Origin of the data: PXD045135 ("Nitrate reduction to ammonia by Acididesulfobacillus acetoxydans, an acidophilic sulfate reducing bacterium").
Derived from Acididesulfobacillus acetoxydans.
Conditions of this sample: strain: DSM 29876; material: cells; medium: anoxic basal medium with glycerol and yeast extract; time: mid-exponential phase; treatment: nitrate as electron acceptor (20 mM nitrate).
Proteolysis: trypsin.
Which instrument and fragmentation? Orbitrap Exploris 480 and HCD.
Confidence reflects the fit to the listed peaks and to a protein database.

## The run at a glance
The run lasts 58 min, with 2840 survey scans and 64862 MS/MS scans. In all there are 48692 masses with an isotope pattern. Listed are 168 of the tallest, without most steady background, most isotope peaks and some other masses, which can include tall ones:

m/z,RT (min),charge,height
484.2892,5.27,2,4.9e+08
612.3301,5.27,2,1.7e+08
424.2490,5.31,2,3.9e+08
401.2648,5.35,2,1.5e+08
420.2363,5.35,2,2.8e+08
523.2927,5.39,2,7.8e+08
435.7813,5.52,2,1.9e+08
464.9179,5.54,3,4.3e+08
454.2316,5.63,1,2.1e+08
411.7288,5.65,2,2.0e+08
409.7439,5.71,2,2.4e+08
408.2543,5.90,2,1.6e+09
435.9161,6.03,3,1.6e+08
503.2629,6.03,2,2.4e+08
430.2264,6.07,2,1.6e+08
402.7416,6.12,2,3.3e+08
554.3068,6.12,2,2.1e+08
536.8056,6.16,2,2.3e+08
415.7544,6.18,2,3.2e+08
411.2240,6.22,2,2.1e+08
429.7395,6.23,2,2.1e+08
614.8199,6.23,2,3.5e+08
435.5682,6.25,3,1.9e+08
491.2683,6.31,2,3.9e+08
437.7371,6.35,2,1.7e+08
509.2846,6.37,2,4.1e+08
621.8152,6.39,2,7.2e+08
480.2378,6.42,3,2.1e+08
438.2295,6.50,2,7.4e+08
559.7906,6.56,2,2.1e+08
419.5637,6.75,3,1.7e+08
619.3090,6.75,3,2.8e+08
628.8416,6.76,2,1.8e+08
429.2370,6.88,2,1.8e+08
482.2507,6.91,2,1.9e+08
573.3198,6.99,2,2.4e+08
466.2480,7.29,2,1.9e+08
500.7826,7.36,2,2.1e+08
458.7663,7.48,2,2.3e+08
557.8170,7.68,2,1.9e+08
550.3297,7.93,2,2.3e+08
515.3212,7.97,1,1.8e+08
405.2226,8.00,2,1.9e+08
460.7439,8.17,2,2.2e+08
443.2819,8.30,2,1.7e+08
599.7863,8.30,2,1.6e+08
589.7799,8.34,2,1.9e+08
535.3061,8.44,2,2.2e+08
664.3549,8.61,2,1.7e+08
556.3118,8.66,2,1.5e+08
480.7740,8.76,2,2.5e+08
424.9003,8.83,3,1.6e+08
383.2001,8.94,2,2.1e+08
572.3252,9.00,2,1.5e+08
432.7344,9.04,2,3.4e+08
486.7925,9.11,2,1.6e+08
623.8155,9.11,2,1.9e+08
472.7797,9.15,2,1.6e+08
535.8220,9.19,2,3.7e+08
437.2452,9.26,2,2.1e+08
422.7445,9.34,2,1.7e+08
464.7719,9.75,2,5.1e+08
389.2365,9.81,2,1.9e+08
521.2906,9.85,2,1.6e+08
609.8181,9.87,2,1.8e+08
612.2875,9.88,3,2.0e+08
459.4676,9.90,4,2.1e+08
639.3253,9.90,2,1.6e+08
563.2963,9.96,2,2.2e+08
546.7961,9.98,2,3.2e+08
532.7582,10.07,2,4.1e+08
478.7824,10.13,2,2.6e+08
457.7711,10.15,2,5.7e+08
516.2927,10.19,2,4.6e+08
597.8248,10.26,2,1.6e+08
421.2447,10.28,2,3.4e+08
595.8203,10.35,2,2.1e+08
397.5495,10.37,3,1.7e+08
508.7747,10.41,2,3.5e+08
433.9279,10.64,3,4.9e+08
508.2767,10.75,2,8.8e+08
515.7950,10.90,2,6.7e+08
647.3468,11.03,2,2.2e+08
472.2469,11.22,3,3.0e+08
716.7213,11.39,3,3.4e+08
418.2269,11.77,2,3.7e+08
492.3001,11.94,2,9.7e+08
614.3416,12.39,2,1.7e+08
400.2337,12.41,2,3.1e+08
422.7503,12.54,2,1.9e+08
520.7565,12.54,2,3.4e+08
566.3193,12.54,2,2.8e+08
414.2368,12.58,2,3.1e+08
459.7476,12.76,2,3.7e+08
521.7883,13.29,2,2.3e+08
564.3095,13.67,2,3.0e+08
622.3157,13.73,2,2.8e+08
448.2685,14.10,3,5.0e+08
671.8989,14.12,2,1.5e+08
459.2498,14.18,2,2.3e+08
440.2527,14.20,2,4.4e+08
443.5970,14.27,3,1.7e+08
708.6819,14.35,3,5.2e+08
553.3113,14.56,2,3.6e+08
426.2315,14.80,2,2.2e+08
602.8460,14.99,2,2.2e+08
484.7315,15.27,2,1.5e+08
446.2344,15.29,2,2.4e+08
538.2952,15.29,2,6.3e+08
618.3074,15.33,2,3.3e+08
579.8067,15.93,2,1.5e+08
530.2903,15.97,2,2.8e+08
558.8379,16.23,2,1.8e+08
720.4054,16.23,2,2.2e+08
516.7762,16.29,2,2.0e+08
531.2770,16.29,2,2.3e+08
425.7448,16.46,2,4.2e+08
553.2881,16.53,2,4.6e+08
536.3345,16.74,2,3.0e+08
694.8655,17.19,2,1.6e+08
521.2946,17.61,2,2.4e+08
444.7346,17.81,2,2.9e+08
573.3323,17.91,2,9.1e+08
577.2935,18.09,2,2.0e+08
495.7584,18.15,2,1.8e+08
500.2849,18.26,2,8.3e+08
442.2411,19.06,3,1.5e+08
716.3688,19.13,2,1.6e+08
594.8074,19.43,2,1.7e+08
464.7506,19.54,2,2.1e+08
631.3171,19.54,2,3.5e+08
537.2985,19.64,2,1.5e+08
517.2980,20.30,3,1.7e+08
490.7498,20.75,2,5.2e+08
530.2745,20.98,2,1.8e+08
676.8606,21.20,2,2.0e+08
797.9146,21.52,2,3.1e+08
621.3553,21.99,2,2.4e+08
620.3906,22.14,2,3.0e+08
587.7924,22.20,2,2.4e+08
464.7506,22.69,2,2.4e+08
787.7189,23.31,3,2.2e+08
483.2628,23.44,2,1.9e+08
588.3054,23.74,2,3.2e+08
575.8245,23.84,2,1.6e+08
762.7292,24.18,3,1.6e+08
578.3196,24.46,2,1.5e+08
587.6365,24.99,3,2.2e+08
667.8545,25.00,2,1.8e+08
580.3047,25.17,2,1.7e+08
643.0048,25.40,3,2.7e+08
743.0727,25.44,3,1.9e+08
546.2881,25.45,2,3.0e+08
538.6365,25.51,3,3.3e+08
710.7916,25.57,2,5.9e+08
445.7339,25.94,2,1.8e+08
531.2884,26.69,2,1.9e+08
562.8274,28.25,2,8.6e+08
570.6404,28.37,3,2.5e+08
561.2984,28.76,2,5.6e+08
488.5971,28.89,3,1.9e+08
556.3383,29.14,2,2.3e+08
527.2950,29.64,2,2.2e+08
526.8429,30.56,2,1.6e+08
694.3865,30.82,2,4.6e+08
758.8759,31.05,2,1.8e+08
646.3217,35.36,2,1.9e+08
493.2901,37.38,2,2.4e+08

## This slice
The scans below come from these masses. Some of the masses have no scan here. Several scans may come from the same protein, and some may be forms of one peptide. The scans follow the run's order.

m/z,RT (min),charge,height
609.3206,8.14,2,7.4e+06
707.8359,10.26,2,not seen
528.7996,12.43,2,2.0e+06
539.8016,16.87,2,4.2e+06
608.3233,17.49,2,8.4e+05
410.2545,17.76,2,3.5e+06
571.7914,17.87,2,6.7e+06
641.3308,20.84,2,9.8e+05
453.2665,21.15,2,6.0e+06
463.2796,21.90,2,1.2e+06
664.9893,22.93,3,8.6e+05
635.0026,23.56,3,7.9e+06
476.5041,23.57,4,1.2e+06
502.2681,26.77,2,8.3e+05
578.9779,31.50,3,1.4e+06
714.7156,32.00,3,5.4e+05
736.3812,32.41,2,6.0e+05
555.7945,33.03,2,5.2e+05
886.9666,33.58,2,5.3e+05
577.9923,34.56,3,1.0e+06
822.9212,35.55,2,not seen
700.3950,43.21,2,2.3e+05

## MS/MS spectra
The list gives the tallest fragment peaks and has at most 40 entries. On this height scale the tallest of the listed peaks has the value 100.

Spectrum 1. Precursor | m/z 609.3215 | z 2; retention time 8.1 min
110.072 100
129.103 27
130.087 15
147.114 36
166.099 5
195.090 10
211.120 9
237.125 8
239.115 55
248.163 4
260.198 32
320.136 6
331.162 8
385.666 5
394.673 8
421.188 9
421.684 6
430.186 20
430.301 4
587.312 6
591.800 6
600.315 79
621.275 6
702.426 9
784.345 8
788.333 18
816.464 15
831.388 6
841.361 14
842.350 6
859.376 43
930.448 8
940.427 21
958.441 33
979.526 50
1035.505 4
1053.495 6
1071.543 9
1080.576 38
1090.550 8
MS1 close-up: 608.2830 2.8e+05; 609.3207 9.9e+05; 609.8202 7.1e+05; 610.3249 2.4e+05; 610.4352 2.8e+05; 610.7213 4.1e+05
Top candidate: HTYNTGNAVIK
How sure: 0.99
What each peak is: 110.07 [imm. H], 129.10 [y1-H2O], 130.09 [y1-NH3], 147.11 [y1], 211.12 [a2], 239.12 [b2], 260.20 [y2], 385.67 [b7-H2O^2], 394.67 [b7^2], 421.19 [b8-H2O^2], 421.68 [b8-NH3^2], 430.19 [b8^2], 430.30 [y4], 600.32 [precursor-H2O^2], 702.43 [y7], 788.33 [b7], 816.46 [y8], 841.36 [b8-H2O], 842.35 [b8-NH3], 859.38 [b8], 930.45 [a9], 940.43 [b9-H2O], 958.44 [b9], 979.53 [y9], 1071.54 [b10], 1080.58 [y10]

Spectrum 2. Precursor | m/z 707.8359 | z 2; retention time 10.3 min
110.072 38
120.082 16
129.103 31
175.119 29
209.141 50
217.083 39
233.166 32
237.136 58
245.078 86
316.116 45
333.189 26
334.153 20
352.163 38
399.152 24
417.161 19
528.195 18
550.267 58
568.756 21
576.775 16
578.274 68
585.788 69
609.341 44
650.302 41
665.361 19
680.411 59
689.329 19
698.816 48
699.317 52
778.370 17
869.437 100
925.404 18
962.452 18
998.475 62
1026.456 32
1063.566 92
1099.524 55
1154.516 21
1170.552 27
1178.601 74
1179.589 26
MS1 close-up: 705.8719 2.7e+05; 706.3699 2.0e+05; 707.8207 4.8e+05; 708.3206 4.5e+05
Top candidate: FLQTM[Oxidation]QTSETGR
How sure: 0.99
What each peak is: 120.08 [imm. F], 175.12 [y1], 233.17 [a2], 333.19 [y3], 568.76 [y10-H2O^2], 699.32 [precursor-NH3^2], 778.37 [y7], 925.40 [y8], 962.45 [y9-CH4SO], 1026.46 [y9], 1154.52 [y10]
Looks chimeric with: DEATEYKNMSAR/2 at m/z 707.82, with 245.08 [b2], 316.12 [b3], 417.16 [b4], 578.27 [y5], 869.44 [y7], 998.48 [y8], 1099.52 [y9], 1170.55 [y10]

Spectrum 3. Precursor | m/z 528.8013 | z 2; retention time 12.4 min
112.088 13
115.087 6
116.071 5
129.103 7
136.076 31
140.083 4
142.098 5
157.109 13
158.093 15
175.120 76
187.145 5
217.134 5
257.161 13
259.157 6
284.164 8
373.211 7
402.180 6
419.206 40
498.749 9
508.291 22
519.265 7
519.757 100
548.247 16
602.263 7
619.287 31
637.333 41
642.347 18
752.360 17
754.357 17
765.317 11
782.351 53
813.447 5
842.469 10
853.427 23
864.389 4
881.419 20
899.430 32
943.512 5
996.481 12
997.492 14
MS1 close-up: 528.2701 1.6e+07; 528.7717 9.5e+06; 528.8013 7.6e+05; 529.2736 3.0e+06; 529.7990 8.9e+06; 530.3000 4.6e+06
Top candidate: ITSLPATPEK
How sure: 0.90
What each peak is: 129.10 [y1-H2O], 187.15 [a2], 284.16 [b3-H2O], 373.21 [y3], 642.35 [y6], 842.47 [y8], 943.51 [y9]
Looks chimeric with: RFDEAYVR/2 at m/z 528.27, with 175.12 [y1], 419.21 [b3], 508.29 [y4], 548.25 [b4], 619.29 [b5], 637.33 [y5], 752.36 [y6], 782.35 [b6], 881.42 [b7], 899.43 [y7]

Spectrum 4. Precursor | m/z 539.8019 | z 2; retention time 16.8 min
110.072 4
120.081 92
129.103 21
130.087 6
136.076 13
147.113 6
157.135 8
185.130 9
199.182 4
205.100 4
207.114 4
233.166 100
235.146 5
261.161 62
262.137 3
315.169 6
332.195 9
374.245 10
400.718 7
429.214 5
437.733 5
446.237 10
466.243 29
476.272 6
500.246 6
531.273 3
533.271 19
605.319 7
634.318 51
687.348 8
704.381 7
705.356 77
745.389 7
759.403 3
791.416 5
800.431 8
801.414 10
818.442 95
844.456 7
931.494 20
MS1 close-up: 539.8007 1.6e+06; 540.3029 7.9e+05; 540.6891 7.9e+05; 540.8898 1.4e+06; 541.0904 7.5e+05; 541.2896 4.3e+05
Top candidate: FLLATSNQGK
How sure: 0.99
What each peak is: 120.08 [imm. F], 129.10 [y1-H2O], 130.09 [y1-NH3], 147.11 [y1], 157.14 [int. LA-CO], 185.13 [int. LA], 233.17 [a2], 261.16 [b2], 315.17 [y3-NH3], 332.20 [y3], 374.25 [b3], 400.72 [y8-H2O^2], 429.21 [y4-NH3], 446.24 [y4], 533.27 [y5], 634.32 [y6], 687.35 [y7-H2O], 705.36 [y7], 800.43 [y8-H2O], 801.41 [y8-NH3], 818.44 [y8]

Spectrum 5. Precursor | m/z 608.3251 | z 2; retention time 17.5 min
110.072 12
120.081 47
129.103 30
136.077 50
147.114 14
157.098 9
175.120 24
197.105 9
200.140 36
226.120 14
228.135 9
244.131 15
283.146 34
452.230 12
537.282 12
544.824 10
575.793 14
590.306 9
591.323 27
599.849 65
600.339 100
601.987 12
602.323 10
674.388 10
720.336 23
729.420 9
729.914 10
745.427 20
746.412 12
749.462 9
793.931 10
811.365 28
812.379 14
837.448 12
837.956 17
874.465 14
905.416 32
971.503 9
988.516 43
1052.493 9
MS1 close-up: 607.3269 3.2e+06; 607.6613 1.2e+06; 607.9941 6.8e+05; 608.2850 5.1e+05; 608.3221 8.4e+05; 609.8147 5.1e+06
Top candidate: NINEASAEVLR
How sure: 0.99
What each peak is: 175.12 [y1], 200.14 [a2], 228.14 [b2], 674.39 [y6], 745.43 [y7], 811.37 [b8-H2O], 874.47 [y8], 988.52 [y9]

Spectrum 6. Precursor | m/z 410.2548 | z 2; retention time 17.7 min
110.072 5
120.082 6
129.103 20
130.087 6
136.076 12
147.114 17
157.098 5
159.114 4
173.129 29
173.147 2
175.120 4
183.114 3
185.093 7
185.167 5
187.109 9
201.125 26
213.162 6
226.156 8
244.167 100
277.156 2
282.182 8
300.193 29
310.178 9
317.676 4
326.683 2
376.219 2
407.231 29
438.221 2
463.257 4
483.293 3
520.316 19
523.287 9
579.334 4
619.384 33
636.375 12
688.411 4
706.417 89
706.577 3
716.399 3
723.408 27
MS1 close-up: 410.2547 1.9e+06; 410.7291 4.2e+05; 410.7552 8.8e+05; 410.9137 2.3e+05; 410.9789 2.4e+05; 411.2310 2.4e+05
Top candidate: ISVLYPK
How sure: 0.99
What each peak is: 129.10 [y1-H2O], 130.09 [y1-NH3], 136.08 [imm. Y], 147.11 [y1], 159.11 [int. SV-CO], 173.13 [a2], 183.11 [b2-H2O], 185.17 [int. VL-CO], 187.11 [int. SV], 201.13 [b2], 213.16 [int. VL], 226.16 [y2-H2O], 244.17 [y2], 277.16 [int. LY], 282.18 [b3-H2O], 300.19 [b3], 407.23 [y3], 463.26 [int. SVLY], 520.32 [y4], 619.38 [y5], 688.41 [y6-H2O], 706.42 [y6]

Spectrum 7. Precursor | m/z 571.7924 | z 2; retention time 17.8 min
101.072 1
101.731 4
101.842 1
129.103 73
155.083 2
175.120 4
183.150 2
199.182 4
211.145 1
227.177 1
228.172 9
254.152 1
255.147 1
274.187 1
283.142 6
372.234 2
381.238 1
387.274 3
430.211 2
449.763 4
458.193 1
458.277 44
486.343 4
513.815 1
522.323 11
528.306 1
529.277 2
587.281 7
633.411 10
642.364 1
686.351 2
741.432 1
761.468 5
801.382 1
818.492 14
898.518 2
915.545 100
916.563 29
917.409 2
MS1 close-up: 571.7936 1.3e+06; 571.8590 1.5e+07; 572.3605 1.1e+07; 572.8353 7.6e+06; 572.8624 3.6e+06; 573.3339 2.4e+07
Top candidate: LLDDVPDEAR
How sure: 0.90
What each peak is: 175.12 [y1], 199.18 [a2], 227.18 [b2], 587.28 [y5], 686.35 [y6], 801.38 [y7]
Looks chimeric with: VKPGQFVIVR/2 at m/z 571.86, with 228.17 [b2], 274.19 [y2], 387.27 [y3], 486.34 [y4], 633.41 [y5], 761.47 [y6], 818.49 [y7], 915.55 [y8]

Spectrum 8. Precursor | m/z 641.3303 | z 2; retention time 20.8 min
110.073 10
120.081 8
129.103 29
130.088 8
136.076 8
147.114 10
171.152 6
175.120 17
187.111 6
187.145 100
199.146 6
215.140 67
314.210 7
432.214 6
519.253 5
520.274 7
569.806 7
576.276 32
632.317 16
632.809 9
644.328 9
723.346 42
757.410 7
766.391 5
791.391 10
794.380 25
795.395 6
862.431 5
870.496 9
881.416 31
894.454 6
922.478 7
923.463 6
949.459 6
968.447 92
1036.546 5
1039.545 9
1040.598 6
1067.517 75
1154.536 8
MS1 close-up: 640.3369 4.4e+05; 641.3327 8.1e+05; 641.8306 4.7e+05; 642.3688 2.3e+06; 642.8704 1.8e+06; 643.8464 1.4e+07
Top candidate: TIVSSAFGSAGER
How sure: 0.99
What each peak is: 120.08 [imm. F], 175.12 [y1], 187.11 [int. VS], 187.15 [a2], 215.14 [b2], 314.21 [b3], 519.25 [y5], 576.28 [y6], 632.32 [precursor-H2O^2], 632.81 [precursor-NH3^2], 723.35 [y7], 794.38 [y8], 881.42 [y9], 968.45 [y10], 1067.52 [y11]

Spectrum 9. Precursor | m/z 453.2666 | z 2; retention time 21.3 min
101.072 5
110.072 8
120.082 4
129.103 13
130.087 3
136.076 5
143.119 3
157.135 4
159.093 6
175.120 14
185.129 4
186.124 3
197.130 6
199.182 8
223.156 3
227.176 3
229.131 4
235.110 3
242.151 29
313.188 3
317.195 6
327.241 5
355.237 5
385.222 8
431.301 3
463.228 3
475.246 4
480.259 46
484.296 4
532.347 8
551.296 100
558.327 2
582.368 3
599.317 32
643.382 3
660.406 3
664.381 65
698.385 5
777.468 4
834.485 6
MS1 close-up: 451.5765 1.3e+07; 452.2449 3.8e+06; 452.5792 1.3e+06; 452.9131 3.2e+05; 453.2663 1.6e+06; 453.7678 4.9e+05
Top candidate: AGLLAYAAR
How sure: 0.99
What each peak is: 101.07 [a2], 136.08 [imm. Y], 157.14 [int. LA-CO], 175.12 [y1], 185.13 [int. LA], 199.18 [int. LL-CO], 227.18 [int. LL], 229.13 [y2-NH3], 235.11 [int. AY], 242.15 [b3], 317.20 [y3], 327.24 [a4], 355.24 [b4], 463.23 [y4-NH3], 480.26 [y4], 551.30 [y5], 664.38 [y6], 777.47 [y7], 834.49 [y8]

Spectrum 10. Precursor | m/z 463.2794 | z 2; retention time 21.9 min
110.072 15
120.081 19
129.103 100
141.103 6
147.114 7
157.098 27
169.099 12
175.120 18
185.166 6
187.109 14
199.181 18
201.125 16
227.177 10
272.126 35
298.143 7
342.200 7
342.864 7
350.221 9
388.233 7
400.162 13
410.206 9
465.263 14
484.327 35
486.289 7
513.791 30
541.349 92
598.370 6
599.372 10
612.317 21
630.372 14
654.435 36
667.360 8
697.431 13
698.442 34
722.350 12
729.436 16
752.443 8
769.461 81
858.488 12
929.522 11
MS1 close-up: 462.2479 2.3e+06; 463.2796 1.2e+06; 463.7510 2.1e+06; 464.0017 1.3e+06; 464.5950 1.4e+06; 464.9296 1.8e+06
Top candidate: GVDLGPVIR
How sure: 0.99
What each peak is: 129.10 [a2], 157.10 [b2], 175.12 [y1], 272.13 [b3], 484.33 [y4], 541.35 [y5], 654.44 [y6], 752.44 [y7-NH3], 769.46 [y7]
Looks chimeric with: VIHFDVDPAEVNKNVR/4 at m/z 463.75, with 350.22 [b3], 388.23 [y3], 612.32 [b5], 630.37 [y5], 729.44 [y6], 858.49 [y7], 929.52 [y8]

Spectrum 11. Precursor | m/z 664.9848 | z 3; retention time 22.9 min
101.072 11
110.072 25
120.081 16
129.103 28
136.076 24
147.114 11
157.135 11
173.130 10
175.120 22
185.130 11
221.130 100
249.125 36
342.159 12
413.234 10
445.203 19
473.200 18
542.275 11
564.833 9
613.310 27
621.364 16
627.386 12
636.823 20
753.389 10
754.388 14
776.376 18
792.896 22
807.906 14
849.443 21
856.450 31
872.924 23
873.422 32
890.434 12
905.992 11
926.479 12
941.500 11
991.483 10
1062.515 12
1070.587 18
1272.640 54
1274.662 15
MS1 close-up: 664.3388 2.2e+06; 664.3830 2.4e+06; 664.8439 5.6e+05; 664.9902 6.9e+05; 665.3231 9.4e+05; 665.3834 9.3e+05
Top candidate: TFMFGHPLATNYAEHTR
How sure: 0.90
What each peak is: 110.07 [imm. H], 120.08 [imm. F], 136.08 [imm. Y], 157.14 [int. LA-CO], 175.12 [y1], 185.13 [int. LA], 221.13 [a2], 249.13 [b2], 342.16 [int. FGH], 413.23 [y3], 473.20 [int. MFGH], 542.28 [y4], 613.31 [y5], 636.82 [y11^2], 776.38 [y6], 872.92 [y15^2], 873.42 [y15^2+i], 890.43 [y7], 991.48 [y8], 1062.52 [y9], 1272.64 [y11]

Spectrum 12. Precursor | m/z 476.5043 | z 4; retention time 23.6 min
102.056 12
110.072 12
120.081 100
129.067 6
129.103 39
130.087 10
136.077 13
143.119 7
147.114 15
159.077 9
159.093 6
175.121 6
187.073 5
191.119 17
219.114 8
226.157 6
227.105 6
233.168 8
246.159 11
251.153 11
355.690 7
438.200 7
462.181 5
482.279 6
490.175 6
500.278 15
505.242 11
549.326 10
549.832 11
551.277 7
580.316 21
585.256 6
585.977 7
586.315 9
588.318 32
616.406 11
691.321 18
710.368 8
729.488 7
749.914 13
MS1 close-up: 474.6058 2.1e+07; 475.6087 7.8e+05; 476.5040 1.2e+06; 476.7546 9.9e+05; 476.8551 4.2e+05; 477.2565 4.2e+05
Top candidate: FAGEPKDDEANIDKLLK
How sure: 0.90
What each peak is: 102.06 [imm. E], 120.08 [imm. F], 129.10 [y1-H2O], 130.09 [y1-NH3], 147.11 [y1], 191.12 [a2], 219.11 [b2], 500.28 [y13^3], 585.26 [int. PKDDE], 585.98 [y16^3], 586.32 [y16^3+i], 616.41 [y5], 729.49 [y6], 749.91 [y13^2]

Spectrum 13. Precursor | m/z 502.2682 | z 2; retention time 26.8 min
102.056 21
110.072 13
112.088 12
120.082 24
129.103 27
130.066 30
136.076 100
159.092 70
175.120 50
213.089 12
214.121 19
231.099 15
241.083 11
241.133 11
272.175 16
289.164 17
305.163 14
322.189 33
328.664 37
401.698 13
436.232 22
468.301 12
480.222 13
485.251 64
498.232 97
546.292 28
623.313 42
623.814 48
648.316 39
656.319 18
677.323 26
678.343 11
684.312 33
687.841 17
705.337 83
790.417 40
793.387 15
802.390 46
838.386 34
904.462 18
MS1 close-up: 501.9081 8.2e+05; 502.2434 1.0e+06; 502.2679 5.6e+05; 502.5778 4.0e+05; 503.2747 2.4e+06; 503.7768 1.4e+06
Top candidate: VNLMEELR
How sure: 0.90
What each peak is: 102.06 [imm. E], 112.09 [imm. R-NH3], 175.12 [y1], 214.12 [b2], 546.29 [y4], 790.42 [y6], 904.46 [y7]
Looks chimeric with: EETRWPGYYFR/3 at m/z 501.91, with 322.19 [y2], 485.25 [y3], 648.32 [y4], 705.34 [y5], 802.39 [y6]

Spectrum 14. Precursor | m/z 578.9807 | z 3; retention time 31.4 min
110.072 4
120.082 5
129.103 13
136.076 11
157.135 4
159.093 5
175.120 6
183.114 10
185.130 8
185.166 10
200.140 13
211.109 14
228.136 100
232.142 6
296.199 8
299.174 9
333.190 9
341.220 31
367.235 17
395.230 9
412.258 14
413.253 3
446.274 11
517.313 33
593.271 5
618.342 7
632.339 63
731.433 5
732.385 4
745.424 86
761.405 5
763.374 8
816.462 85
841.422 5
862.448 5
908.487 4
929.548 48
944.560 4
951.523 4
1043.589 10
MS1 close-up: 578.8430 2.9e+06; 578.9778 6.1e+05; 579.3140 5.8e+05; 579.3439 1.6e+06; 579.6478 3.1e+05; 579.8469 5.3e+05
Top candidate: ATVHDFLGYLDKVEK
How sure: 0.90
What each peak is: 110.07 [imm. H], 120.08 [imm. F], 129.10 [y1-H2O], 136.08 [imm. Y], 618.34 [y5], 731.43 [y6], 732.39 [y12^2], 841.42 [b8], 951.52 [y8]
Looks chimeric with: LNLALDALTGR/2 at m/z 578.84, with 175.12 [y1], 228.14 [b2], 232.14 [y2], 333.19 [y3], 341.22 [b3], 412.26 [b4], 446.27 [y4], 517.31 [y5], 632.34 [y6], 745.42 [y7], 816.46 [y8], 929.55 [y9], 1043.59 [y10]

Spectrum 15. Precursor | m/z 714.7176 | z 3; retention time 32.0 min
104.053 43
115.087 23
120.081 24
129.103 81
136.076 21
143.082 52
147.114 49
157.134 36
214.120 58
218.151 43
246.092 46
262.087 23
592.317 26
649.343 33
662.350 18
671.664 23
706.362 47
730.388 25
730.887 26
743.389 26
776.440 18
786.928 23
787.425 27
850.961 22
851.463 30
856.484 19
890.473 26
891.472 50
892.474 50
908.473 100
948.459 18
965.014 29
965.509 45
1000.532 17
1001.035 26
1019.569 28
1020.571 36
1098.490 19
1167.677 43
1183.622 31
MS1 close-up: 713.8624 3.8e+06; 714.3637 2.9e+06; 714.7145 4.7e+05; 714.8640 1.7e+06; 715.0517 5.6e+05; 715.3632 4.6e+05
Top candidate: AAAIDQLEIWGERSGAEVVK
How sure: 0.90
What each peak is: 115.09 [a2], 129.10 [y1-H2O], 143.08 [b2], 147.11 [y1], 214.12 [b3], 730.39 [y13^2], 730.89 [y13^2+i], 786.93 [y14^2], 787.43 [y14^2+i], 850.96 [y15^2], 851.46 [y15^2+i], 908.47 [y16^2], 965.01 [y17^2], 965.51 [y17^2+i], 1000.53 [y18^2], 1001.04 [y18^2+i]

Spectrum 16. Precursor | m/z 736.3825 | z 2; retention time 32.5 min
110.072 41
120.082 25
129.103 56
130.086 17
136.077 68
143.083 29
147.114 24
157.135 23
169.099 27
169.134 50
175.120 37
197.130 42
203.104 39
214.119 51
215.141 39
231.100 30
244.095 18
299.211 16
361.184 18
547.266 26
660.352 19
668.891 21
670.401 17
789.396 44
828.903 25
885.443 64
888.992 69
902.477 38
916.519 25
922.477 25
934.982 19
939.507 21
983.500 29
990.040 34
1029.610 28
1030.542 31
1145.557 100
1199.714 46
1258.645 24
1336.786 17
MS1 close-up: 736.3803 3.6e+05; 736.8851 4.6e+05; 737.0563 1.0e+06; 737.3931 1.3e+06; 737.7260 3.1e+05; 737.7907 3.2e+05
Top candidate: AAAIDQLEIWGER
How sure: 0.99
What each peak is: 143.08 [b2], 175.12 [y1], 214.12 [b3], 361.18 [y3], 547.27 [y4], 660.35 [y5], 789.40 [y6], 885.44 [y7-NH3], 902.48 [y7], 1030.54 [y8], 1145.56 [y9], 1258.65 [y10]

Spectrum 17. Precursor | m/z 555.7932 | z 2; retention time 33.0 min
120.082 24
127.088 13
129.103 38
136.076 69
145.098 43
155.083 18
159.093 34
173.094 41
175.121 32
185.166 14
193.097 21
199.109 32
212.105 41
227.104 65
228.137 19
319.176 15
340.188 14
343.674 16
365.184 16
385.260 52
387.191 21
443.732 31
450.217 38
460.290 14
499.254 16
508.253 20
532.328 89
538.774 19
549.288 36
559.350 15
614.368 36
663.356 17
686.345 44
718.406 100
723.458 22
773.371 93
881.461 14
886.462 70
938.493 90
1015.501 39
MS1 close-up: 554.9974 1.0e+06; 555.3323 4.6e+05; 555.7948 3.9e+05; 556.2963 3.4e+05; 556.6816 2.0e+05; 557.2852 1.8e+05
Top candidate: ATGYWFPLR
How sure: 0.99
What each peak is: 120.08 [imm. F], 136.08 [imm. Y], 145.10 [a2], 155.08 [b2-H2O], 159.09 [imm. W], 173.09 [b2], 175.12 [y1], 212.11 [b3-H2O], 385.26 [y3], 532.33 [y4], 718.41 [y5], 881.46 [y6], 938.49 [y7]

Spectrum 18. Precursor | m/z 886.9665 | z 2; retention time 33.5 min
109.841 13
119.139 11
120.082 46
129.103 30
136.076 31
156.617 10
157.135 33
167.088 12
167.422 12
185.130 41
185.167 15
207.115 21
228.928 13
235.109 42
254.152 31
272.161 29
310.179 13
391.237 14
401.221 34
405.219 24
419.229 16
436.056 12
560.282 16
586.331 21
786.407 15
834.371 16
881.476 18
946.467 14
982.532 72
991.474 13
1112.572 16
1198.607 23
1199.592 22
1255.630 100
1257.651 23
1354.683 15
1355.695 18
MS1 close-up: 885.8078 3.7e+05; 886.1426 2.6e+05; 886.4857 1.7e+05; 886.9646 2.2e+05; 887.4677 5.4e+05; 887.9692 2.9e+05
Top candidate: AISFVGSEPVAEYIYK
How sure: 0.99
What each peak is: 120.08 [imm. F], 129.10 [y1-H2O], 136.08 [imm. Y], 157.14 [a2], 185.13 [b2], 207.12 [int. SF-CO], 235.11 [int. SF], 254.15 [b3-H2O], 272.16 [b3], 310.18 [y2], 391.24 [a4], 401.22 [b4-H2O], 419.23 [b4], 586.33 [y4], 786.41 [y6], 982.53 [y8], 1198.61 [y10], 1255.63 [y11], 1354.68 [y12], 1355.70 [y12+i]

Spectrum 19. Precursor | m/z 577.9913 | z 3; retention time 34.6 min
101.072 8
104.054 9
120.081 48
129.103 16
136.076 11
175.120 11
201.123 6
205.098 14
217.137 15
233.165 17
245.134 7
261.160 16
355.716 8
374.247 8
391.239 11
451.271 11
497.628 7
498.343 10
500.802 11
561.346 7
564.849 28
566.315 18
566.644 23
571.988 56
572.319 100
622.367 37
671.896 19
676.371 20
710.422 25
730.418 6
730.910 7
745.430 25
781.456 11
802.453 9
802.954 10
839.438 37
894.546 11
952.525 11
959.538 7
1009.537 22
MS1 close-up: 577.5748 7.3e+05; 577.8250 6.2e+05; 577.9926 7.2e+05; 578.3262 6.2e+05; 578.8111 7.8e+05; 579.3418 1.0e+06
Top candidate: QNFVDKVGELLTGRR
How sure: 0.99
What each peak is: 101.07 [a1], 120.08 [imm. F], 175.12 [y1], 451.27 [y8^2], 500.80 [y9^2], 564.85 [y10^2], 571.99 [precursor-H2O^3], 572.32 [precursor-NH3^3], 622.37 [y11^2], 671.90 [y12^2], 745.43 [y13^2], 802.45 [y14^2], 802.95 [y14^2+i]
Looks chimeric with: FGLYDAVMLK/2 at m/z 578.81, with 205.10 [b2], 391.24 [y3], 561.35 [y5], 676.37 [y6], 839.44 [y7], 952.53 [y8], 1009.54 [y9]

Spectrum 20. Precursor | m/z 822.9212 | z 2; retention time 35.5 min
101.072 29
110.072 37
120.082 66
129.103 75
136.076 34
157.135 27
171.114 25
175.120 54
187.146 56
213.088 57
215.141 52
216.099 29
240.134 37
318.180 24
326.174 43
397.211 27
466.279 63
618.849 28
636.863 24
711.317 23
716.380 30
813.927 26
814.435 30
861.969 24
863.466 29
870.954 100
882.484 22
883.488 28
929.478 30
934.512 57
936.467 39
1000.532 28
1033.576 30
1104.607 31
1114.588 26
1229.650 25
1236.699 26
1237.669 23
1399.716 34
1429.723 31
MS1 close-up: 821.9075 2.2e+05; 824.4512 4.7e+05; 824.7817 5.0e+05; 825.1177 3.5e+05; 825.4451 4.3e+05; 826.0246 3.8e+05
Top candidate: EGADPAAVAFDAIQAAK
How sure: 0.90
What each peak is: 101.07 [imm. Q], 120.08 [imm. F], 129.10 [y1-H2O], 636.86 [y13^2], 711.32 [b8], 716.38 [y7], 863.47 [y8], 934.51 [y9], 1033.58 [y10], 1104.61 [y11]

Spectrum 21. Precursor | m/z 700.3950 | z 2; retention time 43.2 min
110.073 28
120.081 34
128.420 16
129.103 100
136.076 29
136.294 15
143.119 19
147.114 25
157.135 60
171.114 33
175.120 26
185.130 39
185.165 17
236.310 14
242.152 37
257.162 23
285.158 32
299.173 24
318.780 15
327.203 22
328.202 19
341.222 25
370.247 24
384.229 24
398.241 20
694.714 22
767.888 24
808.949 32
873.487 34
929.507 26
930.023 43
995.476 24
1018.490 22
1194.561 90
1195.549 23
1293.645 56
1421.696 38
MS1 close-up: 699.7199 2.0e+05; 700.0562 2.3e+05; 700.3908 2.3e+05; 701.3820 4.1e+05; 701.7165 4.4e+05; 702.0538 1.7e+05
Top candidate: GLAGVENVTELK[Acetyl]K
How sure: 0.75
What each peak is: 129.10 [y1-H2O], 143.12 [a2], 147.11 [y1], 171.11 [b2], 242.15 [b3], 299.17 [b4], 370.25 [a5], 398.24 [b5]

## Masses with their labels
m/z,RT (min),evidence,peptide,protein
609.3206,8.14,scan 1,HTYNTGNAVIK,Molybdopterin-binding domain of aldehyde dehydrogenase (A0A8S0W5A8)
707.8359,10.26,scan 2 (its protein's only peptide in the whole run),FLQTM[Oxidation]QTSETGR,Cobalamin import system permease protein BtuC (A0A8S0WVY3) (rests on one peptide)
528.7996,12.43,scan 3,ITSLPATPEK,Molybdopterin-binding domain of aldehyde dehydrogenase (A0A8S0W5A8)
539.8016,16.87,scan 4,FLLATSNQGK,dITP/XTP pyrophosphatase (A0A8S0XUJ2)
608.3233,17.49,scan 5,NINEASAEVLR,methylmalonate-semialdehyde dehydrogenase (CoA acylating) (A0A8S0Y2B4)
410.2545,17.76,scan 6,ISVLYPK,Deoxyribonucleoside regulator (A0A8S0WFA6)
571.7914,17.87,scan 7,LLDDVPDEAR,dITP/XTP pyrophosphatase (A0A8S0XUJ2)
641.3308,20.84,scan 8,TIVSSAFGSAGER,methylmalonate-semialdehyde dehydrogenase (CoA acylating) (A0A8S0Y2B4)
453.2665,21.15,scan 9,AGLLAYAAR,Molybdopterin-binding domain of aldehyde dehydrogenase (A0A8S0W5A8)
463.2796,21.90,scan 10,GVDLGPVIR,methylmalonate-semialdehyde dehydrogenase (CoA acylating) (A0A8S0Y2B4)
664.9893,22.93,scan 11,TFMFGHPLATNYAEHTR,Amino acid permease protein (A0A8S0X4T0)
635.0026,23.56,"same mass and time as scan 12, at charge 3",FAGEPKDDEANIDKLLK,dITP/XTP pyrophosphatase (A0A8S0XUJ2)
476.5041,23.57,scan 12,FAGEPKDDEANIDKLLK,dITP/XTP pyrophosphatase (A0A8S0XUJ2)
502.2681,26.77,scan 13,VNLMEELR,ftsY
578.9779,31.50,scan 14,ATVHDFLGYLDKVEK,Amino acid permease protein (A0A8S0X4T0)
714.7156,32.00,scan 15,AAAIDQLEIWGERSGAEVVK,ftsY
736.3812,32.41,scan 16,AAAIDQLEIWGER,ftsY
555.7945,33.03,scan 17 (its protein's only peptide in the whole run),ATGYWFPLR,L-galactonate transporter (A0A8S0Y419) (rests on one peptide)
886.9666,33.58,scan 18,AISFVGSEPVAEYIYK,methylmalonate-semialdehyde dehydrogenase (CoA acylating) (A0A8S0Y2B4)
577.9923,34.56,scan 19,QNFVDKVGELLTGRR,ftsY
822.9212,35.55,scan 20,EGADPAAVAFDAIQAAK,ftsY
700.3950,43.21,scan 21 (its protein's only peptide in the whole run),GLAGVENVTELK[Acetyl]K (uncertain),"PYGM of Oryctolagus cuniculus, a contaminant, if the peptide is right (rests on one peptide)"

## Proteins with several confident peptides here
- Scans 1, 3 and 9: 3 peptides of Molybdopterin-binding domain of aldehyde dehydrogenase (DEACI_0280, A0A8S0W5A8). These scans cover residues 90-100, 107-115 and 311-320 of its 331 residues.
- Scans 4, 7 and 12: 3 peptides of dITP/XTP pyrophosphatase (DEACI_0113, A0A8S0XUJ2). These scans cover residues 6-15 and 91-117 of its 205 residues.
- Scans 5, 8, 10 and 18: 4 peptides of methylmalonate-semialdehyde dehydrogenase (CoA acylating) (DEACI_1159, A0A8S0Y2B4). These scans cover residues 102-112, 228-243, 276-288 and 325-333 of its 504 residues.
- Scans 11 and 14: 2 peptides of Amino acid permease protein (DEACI_1388, A0A8S0X4T0). These scans cover residues 14-30 and 567-581 of its 651 residues.
- Scans 13, 15, 16, 19 and 20: 5 peptides of Signal recognition particle receptor FtsY (ftsY, A0A8S0X0R1). These scans cover residues 17-31, 143-162, 165-181 and 200-207 of its 310 residues.